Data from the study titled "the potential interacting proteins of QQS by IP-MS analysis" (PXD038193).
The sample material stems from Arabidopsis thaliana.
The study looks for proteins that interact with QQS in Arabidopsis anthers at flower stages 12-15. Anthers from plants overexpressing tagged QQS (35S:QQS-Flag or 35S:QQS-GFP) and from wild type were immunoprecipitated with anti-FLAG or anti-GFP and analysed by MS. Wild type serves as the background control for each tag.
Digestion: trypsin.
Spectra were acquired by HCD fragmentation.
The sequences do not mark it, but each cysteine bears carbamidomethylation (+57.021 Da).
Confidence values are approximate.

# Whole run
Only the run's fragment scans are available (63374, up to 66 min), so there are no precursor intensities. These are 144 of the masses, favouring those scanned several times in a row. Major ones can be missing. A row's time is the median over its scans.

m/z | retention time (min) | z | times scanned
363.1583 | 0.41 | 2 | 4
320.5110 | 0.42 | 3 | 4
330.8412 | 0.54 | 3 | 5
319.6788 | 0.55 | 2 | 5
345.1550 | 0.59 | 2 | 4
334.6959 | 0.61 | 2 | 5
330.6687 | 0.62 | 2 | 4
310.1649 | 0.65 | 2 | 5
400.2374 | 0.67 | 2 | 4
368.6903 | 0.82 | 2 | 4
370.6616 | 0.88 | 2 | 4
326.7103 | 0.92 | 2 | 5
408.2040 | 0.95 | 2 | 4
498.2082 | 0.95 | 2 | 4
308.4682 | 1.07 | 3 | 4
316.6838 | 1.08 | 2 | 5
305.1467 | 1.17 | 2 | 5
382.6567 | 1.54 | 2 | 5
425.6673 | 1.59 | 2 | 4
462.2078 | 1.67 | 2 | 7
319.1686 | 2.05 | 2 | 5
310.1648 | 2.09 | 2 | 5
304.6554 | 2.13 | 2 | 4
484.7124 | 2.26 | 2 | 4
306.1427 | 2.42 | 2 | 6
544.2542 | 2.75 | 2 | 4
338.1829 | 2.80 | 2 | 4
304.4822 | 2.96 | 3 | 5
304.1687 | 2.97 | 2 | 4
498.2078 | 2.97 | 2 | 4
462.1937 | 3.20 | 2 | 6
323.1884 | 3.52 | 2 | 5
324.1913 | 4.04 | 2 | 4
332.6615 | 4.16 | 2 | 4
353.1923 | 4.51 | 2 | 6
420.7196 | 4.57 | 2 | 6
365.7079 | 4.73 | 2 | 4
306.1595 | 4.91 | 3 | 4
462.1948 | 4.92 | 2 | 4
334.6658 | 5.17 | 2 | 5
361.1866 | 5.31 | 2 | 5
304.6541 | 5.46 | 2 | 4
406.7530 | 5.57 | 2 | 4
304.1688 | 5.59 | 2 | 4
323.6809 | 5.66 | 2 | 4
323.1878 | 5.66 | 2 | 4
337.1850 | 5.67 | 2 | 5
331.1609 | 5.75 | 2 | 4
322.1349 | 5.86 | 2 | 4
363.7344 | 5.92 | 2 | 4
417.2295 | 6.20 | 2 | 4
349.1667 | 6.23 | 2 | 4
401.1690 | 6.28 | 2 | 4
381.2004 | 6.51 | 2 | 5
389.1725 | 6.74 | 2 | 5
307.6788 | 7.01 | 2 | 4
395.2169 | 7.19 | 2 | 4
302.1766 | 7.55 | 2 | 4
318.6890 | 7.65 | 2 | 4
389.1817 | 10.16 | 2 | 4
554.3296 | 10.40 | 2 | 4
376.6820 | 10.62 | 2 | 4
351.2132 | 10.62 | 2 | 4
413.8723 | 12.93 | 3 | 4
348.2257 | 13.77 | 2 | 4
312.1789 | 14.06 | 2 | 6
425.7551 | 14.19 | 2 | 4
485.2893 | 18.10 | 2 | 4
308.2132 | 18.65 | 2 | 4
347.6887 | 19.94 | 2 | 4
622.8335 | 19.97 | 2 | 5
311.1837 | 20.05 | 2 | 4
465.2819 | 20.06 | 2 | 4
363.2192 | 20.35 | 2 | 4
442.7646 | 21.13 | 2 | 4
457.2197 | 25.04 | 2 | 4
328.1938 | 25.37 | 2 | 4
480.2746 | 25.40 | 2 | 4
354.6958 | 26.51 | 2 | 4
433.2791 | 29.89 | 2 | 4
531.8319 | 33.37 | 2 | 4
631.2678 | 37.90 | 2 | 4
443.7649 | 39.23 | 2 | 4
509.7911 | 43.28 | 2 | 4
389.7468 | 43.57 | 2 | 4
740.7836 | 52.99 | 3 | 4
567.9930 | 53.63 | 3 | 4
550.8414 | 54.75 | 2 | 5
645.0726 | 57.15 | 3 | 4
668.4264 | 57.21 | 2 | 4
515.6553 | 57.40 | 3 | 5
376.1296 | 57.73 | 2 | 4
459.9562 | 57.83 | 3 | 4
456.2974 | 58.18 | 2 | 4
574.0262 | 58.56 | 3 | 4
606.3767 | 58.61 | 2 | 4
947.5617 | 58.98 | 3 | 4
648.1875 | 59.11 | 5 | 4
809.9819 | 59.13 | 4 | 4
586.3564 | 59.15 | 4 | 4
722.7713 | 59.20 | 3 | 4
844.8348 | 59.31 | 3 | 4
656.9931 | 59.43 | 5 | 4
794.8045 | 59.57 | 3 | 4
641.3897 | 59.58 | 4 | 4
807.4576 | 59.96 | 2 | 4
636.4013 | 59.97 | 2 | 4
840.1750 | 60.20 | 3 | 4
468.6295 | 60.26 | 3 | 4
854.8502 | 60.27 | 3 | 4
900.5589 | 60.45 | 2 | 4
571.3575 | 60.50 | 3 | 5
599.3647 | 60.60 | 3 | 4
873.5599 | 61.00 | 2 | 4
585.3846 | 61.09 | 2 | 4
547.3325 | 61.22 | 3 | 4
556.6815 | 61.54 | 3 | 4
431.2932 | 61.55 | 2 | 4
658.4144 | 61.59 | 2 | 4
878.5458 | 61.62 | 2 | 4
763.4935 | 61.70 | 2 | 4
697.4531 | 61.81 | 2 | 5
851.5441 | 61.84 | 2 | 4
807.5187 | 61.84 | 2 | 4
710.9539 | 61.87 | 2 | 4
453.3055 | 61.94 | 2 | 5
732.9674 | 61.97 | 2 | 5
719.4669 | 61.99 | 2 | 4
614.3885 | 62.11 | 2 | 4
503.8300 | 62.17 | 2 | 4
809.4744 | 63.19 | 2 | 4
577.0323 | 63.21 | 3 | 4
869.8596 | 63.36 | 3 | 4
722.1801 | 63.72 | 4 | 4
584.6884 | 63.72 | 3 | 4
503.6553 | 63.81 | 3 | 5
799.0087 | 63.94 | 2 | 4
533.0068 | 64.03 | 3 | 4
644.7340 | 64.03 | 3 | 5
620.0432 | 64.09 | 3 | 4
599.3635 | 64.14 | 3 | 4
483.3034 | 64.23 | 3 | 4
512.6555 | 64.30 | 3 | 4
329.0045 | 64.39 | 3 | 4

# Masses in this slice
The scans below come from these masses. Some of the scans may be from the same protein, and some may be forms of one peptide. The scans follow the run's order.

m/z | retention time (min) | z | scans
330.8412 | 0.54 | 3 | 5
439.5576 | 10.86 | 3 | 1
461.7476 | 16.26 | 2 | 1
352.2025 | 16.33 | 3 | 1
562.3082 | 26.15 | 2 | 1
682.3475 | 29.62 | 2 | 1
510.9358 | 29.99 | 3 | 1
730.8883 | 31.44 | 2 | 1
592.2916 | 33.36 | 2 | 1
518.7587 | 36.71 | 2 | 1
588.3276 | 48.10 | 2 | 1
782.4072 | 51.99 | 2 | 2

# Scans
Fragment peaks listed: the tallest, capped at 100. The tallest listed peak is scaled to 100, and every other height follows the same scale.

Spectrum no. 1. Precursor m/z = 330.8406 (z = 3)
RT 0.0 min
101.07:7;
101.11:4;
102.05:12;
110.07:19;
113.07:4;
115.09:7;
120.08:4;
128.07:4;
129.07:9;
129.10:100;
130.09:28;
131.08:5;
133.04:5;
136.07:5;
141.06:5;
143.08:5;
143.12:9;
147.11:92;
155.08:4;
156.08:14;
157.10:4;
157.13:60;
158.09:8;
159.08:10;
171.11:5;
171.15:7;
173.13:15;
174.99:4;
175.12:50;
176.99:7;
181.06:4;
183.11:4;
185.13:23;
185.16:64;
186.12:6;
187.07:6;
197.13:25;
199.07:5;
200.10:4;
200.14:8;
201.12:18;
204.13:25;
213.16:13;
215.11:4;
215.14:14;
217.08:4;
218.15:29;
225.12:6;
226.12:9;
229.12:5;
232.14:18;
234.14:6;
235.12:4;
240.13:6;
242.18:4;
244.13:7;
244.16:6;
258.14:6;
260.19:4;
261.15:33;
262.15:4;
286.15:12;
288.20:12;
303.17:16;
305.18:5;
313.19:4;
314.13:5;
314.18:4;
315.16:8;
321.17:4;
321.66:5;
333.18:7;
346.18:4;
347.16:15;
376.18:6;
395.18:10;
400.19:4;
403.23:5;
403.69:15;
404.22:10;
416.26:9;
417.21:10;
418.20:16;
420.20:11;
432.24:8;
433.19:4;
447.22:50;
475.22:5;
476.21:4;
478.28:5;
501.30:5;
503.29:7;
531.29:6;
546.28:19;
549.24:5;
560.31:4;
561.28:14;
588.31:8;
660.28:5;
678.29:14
Plausible peptides:
1) AIKEESEGK	90%
From: Glyceraldehyde-3-phosphate dehydrogenase GAPC2, cytosolic (GAPC2, Q9FX54) (or a close relative)
Peaks accounted for: 101.11 = imm(K), 102.05 = imm(E), 129.10 = y1-H2O, 130.09 = y1-NH3, 147.11 = y1, 157.13 = a2, 185.13 = b2, 186.12 = y2-H2O, 204.13 = y2, 315.16 = y3-H2O, 395.18 = y7-NH3 2+, 403.69 = y7 2+, 420.20 = y4, 660.28 = y6-H2O, 678.29 = y6

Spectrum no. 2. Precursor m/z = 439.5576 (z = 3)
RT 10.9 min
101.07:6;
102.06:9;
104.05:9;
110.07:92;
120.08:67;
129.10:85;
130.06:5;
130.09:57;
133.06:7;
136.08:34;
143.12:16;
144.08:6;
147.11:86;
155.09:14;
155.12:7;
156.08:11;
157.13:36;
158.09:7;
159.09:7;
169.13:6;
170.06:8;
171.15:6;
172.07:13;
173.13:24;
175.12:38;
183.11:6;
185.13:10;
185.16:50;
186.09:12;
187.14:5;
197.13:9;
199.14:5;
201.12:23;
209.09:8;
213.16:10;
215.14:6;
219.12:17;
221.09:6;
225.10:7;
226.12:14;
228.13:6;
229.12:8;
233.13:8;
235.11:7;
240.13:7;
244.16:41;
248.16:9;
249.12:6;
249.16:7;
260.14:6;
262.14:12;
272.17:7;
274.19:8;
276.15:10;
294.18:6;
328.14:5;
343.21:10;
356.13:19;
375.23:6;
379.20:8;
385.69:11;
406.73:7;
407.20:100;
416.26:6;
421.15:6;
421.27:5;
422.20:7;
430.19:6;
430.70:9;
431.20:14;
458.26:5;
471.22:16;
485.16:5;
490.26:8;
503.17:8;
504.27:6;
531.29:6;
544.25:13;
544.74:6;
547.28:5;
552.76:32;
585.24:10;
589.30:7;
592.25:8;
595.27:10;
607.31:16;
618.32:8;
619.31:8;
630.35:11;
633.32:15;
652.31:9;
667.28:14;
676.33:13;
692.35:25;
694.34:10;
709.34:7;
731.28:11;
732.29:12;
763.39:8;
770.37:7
Plausible peptides:
1) VIYGNHEETVR	99%
From: Mitogen-activated protein kinase kinase 4 (MKK4, O80397)
Peaks accounted for: 102.06 = imm(E), 110.07 = imm(H), 136.08 = imm(Y), 158.09 = y1-NH3, 175.12 = y1, 185.16 = a2, 213.16 = b2, 274.19 = y2, 375.23 = y3, 385.69 = y6 2+, 407.20 = b7 2+, 471.22 = y8 2+, 504.27 = y4, 544.25 = y9-NH3 2+, 547.28 = b5, 552.76 = y9 2+, 633.32 = y5, 770.37 = y6

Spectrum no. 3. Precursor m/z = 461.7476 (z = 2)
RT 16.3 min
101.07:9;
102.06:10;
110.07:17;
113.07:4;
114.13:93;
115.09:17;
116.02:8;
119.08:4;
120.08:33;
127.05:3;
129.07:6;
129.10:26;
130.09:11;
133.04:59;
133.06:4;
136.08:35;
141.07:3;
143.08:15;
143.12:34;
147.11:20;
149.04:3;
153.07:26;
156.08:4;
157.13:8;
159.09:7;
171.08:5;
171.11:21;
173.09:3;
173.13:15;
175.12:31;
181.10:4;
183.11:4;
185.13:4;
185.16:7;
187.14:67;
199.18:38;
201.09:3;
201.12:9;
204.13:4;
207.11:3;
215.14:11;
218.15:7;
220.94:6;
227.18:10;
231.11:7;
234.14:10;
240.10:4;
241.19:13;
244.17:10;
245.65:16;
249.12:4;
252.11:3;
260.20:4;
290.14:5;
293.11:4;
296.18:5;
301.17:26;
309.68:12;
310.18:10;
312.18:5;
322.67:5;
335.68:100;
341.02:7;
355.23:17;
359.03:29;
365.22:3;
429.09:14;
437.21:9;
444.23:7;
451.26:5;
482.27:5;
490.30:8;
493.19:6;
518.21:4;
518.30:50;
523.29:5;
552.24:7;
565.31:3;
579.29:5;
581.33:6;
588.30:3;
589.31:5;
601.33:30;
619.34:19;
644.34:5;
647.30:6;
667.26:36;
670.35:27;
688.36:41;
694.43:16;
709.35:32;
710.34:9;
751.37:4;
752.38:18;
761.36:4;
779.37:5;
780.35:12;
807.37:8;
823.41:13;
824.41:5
Plausible peptides:
1) VAYEEAIK	90%
From: TraB family protein (AXX17_At1g04680, A0A178W1Q7)
Peaks accounted for: 102.06 = imm(E), 129.10 = y1-H2O, 130.09 = y1-NH3, 136.08 = imm(Y), 143.12 = a2, 147.11 = y1, 171.11 = b2, 260.20 = y2, 589.31 = y5, 752.38 = y6, 823.41 = y7

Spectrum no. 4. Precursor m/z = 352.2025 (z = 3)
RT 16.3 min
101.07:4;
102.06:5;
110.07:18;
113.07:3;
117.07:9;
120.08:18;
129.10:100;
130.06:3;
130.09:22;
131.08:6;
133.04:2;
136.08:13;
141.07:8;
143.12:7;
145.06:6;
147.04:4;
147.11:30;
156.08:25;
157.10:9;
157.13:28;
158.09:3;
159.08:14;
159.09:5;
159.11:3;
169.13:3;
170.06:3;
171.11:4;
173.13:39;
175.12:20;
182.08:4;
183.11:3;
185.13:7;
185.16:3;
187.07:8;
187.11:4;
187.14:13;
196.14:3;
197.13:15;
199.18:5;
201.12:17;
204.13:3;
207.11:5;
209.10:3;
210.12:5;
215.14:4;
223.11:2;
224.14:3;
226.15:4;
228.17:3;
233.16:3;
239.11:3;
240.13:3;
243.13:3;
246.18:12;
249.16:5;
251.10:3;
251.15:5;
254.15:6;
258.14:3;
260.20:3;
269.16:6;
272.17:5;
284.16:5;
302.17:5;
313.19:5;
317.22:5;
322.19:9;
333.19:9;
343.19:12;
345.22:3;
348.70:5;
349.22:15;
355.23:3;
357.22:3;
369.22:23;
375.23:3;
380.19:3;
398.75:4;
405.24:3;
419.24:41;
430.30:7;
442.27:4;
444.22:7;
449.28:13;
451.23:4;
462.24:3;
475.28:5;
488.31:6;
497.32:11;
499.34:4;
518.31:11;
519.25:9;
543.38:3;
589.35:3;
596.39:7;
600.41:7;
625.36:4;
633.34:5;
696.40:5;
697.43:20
Plausible peptides:
1) SGTLAHIEVK	99%
From: CENP-V/GFA domain-containing protein (AN1_LOCUS22472, A0A654G1T2)
Peaks accounted for: 102.06 = imm(E), 110.07 = imm(H), 117.07 = a2, 129.10 = y1-H2O, 130.09 = y1-NH3, 145.06 = b2, 147.11 = y1, 228.17 = y2-H2O, 246.18 = y2, 313.19 = y5 2+, 348.70 = y6 2+, 357.22 = y3-H2O, 375.23 = y3, 405.24 = y7 2+, 475.28 = y9-H2O 2+, 488.31 = y4, 625.36 = y5, 696.40 = y6

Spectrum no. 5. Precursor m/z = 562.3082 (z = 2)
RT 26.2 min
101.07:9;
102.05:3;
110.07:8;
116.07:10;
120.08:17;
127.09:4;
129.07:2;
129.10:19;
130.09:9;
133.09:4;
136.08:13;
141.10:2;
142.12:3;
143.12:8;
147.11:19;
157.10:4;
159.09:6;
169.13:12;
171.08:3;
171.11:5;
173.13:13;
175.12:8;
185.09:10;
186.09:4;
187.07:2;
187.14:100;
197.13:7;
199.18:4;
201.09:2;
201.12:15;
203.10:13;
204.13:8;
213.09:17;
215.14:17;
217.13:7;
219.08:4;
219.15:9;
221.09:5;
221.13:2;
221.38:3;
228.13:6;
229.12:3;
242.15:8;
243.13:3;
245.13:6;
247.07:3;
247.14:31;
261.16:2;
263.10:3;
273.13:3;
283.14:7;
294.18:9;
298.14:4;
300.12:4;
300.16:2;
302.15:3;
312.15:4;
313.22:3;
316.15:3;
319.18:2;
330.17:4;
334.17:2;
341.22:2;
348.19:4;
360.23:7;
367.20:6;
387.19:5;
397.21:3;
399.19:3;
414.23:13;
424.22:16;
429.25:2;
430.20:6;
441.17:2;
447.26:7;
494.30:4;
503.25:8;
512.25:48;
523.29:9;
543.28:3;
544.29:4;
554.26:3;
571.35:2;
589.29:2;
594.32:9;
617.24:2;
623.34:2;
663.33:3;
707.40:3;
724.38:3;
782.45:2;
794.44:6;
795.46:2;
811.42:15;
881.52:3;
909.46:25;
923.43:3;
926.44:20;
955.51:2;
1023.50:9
Plausible peptides:
1) TIDSLAVGYGK	90%
From: Fatty acyl-CoA reductase 3 (FAR3, Q93ZB9)
Peaks accounted for: 129.10 = y1-H2O, 130.09 = y1-NH3, 136.08 = imm(Y), 147.11 = y1, 187.14 = a2, 197.13 = b2-H2O, 204.13 = y2, 215.14 = b2, 228.13 = internal AVG, 298.14 = internal IDS-H2O, 312.15 = b3-H2O, 316.15 = internal IDS, 330.17 = b3, 341.22 = internal LAVG, 367.20 = y3, 387.19 = internal DSLA, 399.19 = b4-H2O, 424.22 = y4, 523.29 = y5, 594.32 = y6, 794.44 = y8, 909.46 = y9
Probable second peptide in the scan: VPDSTESIFK/2 at m/z 561.79, with 294.18 = y2, 623.34 = y5, 724.38 = y6, 811.42 = y7, 926.44 = y8, 1023.50 = y9

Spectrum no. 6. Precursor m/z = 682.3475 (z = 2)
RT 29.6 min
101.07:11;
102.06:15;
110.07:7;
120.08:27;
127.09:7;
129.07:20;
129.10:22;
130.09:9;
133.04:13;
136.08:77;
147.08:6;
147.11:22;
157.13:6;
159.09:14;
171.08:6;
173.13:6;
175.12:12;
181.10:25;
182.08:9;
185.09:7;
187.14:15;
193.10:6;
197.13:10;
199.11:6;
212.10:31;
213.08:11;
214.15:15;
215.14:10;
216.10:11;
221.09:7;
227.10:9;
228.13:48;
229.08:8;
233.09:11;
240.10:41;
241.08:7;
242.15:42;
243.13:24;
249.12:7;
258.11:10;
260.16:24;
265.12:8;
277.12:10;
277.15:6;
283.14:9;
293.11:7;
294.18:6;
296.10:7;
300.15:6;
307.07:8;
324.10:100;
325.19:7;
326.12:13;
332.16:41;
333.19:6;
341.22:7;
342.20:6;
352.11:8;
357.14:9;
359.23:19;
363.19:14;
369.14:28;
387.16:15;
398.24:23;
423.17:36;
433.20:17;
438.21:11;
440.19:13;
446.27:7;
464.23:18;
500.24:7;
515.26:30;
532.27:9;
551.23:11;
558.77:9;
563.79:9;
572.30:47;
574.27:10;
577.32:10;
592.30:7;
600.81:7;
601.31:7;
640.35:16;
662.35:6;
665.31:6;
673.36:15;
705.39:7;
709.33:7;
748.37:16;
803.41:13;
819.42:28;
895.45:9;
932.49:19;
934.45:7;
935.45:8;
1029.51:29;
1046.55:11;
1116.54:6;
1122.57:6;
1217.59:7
Plausible peptides:
1) YGPNLNQLTSEK	99%
From: Fatty acyl-CoA reductase 3 (FAR3, Q93ZB9)
Peaks accounted for: 101.07 = imm(Q), 102.06 = imm(E), 129.10 = y1-H2O, 130.09 = y1-NH3, 136.08 = imm(Y), 147.11 = y1, 193.10 = a2, 221.09 = b2, 325.19 = internal PNL, 363.19 = y3, 464.23 = y4, 515.26 = y9-NH3 2+, 563.79 = y10-NH3 2+, 572.30 = y10 2+, 577.32 = y5, 592.30 = y11-NH3 2+, 600.81 = y11 2+, 601.31 = y11 2+ isotope, 819.42 = y7, 1029.51 = y9-NH3, 1046.55 = y9, 1217.59 = b11
Probable second peptide in the scan: EQEYFETSPEYGHLASR/3 at m/z 681.64, with 175.12 = y1, 258.11 = b2, 333.19 = y3, 446.27 = y4, 640.35 = y6, 803.41 = y7, 1116.54 = y10

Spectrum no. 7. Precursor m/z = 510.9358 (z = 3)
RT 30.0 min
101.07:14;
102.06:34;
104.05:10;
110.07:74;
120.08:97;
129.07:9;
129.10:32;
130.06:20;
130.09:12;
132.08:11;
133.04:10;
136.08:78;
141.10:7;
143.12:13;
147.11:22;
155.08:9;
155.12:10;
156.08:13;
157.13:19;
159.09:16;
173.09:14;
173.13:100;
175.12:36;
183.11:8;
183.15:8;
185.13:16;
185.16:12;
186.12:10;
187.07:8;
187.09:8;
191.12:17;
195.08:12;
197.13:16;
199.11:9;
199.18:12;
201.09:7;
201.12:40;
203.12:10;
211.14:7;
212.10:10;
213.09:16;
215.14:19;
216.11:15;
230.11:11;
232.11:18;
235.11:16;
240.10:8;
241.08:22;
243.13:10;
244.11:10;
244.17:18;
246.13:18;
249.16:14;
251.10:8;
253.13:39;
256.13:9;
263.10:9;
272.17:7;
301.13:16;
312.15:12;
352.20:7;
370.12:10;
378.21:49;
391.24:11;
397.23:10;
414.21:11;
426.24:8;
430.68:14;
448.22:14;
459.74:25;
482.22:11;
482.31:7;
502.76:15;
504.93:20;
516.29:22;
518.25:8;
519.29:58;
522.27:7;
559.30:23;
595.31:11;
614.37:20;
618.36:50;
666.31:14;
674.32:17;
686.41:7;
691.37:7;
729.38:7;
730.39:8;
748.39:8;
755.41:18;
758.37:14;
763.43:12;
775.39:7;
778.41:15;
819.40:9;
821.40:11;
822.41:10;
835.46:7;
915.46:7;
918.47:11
Plausible peptides:
1) QEEIIYHVGSSLR	99%
From: Fatty acyl-CoA reductase 3 (FAR3, Q93ZB9)
Peaks accounted for: 101.07 = a1, 102.06 = imm(E), 110.07 = imm(H), 136.08 = imm(Y), 175.12 = y1, 230.11 = a2, 240.10 = b2-H2O, 241.08 = b2-NH3, 370.12 = b3-NH3, 378.21 = y7 2+, 414.21 = internal IYH, 448.22 = b7-H2O 2+, 459.74 = y8 2+, 482.22 = b4-H2O, 504.93 = precursor-H2O 3+, 516.29 = y9 2+, 519.29 = y5, 595.31 = b5-H2O, 618.36 = y6, 755.41 = y7, 758.37 = b6-H2O, 918.47 = y8

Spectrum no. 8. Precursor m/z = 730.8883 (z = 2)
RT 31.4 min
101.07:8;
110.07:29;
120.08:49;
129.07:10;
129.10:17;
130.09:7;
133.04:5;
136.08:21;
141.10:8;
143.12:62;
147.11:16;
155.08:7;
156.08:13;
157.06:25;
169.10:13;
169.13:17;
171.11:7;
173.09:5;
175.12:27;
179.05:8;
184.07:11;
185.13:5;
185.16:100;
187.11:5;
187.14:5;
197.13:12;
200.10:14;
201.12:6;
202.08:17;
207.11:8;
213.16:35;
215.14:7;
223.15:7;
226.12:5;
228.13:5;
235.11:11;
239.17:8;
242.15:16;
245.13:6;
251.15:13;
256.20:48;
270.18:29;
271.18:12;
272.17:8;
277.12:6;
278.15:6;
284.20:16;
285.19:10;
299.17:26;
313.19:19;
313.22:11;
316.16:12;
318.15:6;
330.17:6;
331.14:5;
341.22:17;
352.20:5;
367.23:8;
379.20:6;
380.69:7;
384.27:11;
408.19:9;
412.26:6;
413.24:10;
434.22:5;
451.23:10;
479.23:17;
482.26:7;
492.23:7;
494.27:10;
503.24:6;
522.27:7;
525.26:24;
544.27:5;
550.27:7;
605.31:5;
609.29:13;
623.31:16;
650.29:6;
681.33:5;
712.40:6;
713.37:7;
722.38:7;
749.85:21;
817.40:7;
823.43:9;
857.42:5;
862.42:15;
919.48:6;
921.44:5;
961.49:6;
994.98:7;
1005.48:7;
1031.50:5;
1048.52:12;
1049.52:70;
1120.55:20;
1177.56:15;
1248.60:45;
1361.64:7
Plausible peptides:
1) VIGAAPETITETMK	99%
From: Fatty acyl-CoA reductase 3 (FAR3, Q93ZB9)
Peaks accounted for: 129.10 = y1-H2O, 130.09 = y1-NH3, 147.11 = y1, 185.16 = a2, 200.10 = internal GAA, 213.16 = b2, 242.15 = internal IGA, 270.18 = b3, 278.15 = y2, 313.19 = internal IGAA, 313.22 = a4, 341.22 = b4, 379.20 = y3, 412.26 = b5, 525.26 = y9 2+, 609.29 = y5, 722.38 = y6, 823.43 = y7, 1031.50 = y9-H2O, 1049.52 = y9, 1120.55 = y10, 1248.60 = y12

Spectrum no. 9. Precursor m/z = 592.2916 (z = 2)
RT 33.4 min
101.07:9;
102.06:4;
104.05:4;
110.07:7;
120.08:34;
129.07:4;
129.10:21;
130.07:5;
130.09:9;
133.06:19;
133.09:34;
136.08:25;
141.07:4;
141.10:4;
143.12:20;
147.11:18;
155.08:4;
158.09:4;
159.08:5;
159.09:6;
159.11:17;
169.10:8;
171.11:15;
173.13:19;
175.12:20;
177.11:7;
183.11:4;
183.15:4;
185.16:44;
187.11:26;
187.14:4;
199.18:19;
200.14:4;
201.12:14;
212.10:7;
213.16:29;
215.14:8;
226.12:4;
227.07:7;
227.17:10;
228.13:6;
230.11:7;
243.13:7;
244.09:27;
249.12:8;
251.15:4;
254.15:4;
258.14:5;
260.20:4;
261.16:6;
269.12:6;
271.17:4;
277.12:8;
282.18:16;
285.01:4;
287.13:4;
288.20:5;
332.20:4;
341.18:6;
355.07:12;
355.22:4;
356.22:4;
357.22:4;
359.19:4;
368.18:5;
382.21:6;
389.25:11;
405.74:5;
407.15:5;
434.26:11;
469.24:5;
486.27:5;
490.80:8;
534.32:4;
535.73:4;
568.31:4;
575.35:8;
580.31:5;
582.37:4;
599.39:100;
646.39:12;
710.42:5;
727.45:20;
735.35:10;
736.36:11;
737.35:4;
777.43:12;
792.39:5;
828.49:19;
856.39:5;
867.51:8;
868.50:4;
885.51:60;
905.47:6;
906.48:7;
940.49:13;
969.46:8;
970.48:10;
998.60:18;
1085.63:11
Plausible peptides:
1) DQYMASSLLR	90%
From: TraB family protein (AXX17_At1g04680, A0A178W1Q7)
Peaks accounted for: 101.07 = imm(Q), 104.05 = imm(M), 136.08 = imm(Y), 158.09 = y1-NH3, 175.12 = y1, 227.07 = b2-NH3, 244.09 = b2, 271.17 = y2-NH3, 288.20 = y2, 407.15 = b3, 575.35 = y5, 646.39 = y6, 777.43 = y7, 940.49 = y8

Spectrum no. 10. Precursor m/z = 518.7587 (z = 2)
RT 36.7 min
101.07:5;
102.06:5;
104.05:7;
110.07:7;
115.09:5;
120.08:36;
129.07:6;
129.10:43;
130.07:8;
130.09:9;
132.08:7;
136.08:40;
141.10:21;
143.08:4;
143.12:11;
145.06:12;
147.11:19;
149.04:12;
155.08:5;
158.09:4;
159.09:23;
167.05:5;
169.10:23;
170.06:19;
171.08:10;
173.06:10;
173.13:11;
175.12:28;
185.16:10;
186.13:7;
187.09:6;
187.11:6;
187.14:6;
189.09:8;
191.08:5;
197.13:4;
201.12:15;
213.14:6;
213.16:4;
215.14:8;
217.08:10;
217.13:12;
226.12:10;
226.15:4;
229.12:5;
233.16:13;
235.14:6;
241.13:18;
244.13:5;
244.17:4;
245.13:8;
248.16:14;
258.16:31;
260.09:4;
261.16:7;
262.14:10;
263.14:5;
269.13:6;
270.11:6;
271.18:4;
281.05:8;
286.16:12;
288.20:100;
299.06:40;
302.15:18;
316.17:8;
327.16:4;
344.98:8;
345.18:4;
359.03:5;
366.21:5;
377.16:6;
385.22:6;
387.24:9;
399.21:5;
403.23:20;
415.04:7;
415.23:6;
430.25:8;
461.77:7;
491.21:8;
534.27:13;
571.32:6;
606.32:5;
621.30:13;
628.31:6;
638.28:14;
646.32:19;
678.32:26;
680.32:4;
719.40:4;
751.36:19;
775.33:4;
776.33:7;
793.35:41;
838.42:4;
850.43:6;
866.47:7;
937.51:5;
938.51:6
Plausible peptides:
1) WVIFNDDK	99%
From: Ubiquitin carboxyl-terminal hydrolase 14 (UBP14, Q8L6Y1)
Peaks accounted for: 120.08 = imm(F), 129.10 = y1-H2O, 130.09 = y1-NH3, 147.11 = y1, 159.09 = imm(W), 244.13 = y2-H2O, 258.16 = a2, 262.14 = y2, 286.16 = b2, 377.16 = y3, 491.21 = y4, 638.28 = y5, 751.36 = y6, 850.43 = y7

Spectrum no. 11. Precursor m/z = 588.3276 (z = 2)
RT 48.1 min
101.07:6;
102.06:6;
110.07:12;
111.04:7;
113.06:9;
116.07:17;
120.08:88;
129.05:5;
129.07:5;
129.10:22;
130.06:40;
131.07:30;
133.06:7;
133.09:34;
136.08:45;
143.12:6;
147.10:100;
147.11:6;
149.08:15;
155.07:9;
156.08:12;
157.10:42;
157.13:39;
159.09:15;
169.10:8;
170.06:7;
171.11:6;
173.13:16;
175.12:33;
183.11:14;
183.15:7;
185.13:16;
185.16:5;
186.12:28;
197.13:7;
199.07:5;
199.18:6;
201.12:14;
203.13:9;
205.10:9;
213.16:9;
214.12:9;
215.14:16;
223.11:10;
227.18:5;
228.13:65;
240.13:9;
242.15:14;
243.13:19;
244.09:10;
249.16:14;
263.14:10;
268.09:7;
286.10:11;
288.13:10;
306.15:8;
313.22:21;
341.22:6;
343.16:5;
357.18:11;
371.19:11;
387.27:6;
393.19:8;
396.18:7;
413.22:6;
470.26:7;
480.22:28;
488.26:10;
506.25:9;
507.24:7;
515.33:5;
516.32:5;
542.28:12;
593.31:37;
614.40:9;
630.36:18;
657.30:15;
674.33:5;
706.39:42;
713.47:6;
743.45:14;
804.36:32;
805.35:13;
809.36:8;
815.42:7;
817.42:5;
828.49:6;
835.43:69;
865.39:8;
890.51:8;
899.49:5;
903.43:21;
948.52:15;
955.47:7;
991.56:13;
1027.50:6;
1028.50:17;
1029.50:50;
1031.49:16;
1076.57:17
Plausible peptides:
1) VGAIEILSSMR	99%
From: Fatty acyl-CoA reductase 3 (FAR3, Q93ZB9)
Peaks accounted for: 102.06 = imm(E), 129.10 = a2, 157.10 = b2, 175.12 = y1, 228.13 = b3, 242.15 = internal GAI, 313.22 = a4, 341.22 = b4, 371.19 = internal GAIE, 393.19 = y3, 470.26 = b5, 480.22 = y4, 593.31 = y5, 706.39 = y6, 817.42 = y7-H2O, 835.43 = y7, 948.52 = y8, 1076.57 = y10

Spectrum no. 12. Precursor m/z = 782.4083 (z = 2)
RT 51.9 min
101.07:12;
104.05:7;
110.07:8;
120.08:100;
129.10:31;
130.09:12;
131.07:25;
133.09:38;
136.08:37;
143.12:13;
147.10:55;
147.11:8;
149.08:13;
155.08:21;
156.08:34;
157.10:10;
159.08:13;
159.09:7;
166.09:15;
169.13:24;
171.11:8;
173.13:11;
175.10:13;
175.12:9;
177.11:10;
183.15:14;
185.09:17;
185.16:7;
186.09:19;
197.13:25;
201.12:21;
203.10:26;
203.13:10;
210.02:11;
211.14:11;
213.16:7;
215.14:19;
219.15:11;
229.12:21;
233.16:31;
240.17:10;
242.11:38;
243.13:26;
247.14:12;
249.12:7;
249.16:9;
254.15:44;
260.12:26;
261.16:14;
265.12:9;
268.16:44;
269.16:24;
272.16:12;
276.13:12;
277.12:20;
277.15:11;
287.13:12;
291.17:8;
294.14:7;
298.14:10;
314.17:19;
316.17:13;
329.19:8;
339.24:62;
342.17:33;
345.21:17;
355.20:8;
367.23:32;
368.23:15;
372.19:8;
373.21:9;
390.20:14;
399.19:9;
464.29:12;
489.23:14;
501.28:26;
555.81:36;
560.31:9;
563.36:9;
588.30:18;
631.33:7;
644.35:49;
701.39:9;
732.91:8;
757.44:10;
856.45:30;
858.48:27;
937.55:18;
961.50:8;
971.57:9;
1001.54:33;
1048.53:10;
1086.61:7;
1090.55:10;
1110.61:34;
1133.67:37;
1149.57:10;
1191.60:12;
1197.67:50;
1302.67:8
Plausible peptides:
1) TTGLTSFPDYLVLH	99%
From: Ubiquitin carboxyl-terminal hydrolase 14 (UBP14, Q8L6Y1)
Peaks accounted for: 110.07 = imm(H), 120.08 = imm(F), 136.08 = imm(Y), 156.08 = y1, 175.10 = a2, 185.09 = b2-H2O, 203.10 = b2, 242.11 = b3-H2O, 254.15 = internal TGL-H2O, 260.12 = b3, 269.16 = y2, 272.16 = internal TGL, 345.21 = a4, 355.20 = b4-H2O, 368.23 = y3, 373.21 = b4, 489.23 = internal PDYL, 588.30 = internal PDYLV, 701.39 = internal PDYLVL, 856.45 = y7, 1090.55 = y9, 1191.60 = y10

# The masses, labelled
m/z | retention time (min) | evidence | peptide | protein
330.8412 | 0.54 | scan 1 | AIKEESEGK | GAPC2 (or a close relative)
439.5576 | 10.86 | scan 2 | VIYGNHEETVR | MKK4
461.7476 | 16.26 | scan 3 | VAYEEAIK | TraB family protein (A0A178W1Q7)
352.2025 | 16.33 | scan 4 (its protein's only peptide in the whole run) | SGTLAHIEVK | CENP-V/GFA domain-containing protein (A0A654G1T2) (rests on one peptide)
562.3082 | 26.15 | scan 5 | TIDSLAVGYGK | FAR3
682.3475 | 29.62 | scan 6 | YGPNLNQLTSEK | FAR3
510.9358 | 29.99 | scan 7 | QEEIIYHVGSSLR | FAR3
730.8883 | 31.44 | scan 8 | VIGAAPETITETMK | FAR3
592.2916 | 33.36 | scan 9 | DQYMASSLLR | TraB family protein (A0A178W1Q7)
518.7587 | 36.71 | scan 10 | WVIFNDDK | UBP14
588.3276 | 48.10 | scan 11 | VGAIEILSSMR | FAR3
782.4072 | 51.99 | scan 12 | TTGLTSFPDYLVLH | UBP14

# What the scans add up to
- Scans 3 and 9: 2 peptides of TraB family protein (AXX17_At1g04680, A0A178W1Q7). These scans cover residues 200-207 and 291-300 of its 371 residues.
- Scans 5, 6, 7, 8 and 11: 5 peptides of Fatty acyl-CoA reductase 3 (FAR3, Q93ZB9). These scans cover residues 79-90, 212-225, 286-296, 333-345 and 376-386 of its 493 residues.
- Scans 10 and 12: 2 peptides of Ubiquitin carboxyl-terminal hydrolase 14 (UBP14, Q8L6Y1). These scans cover residues 543-556 and 769-776 of its 797 residues.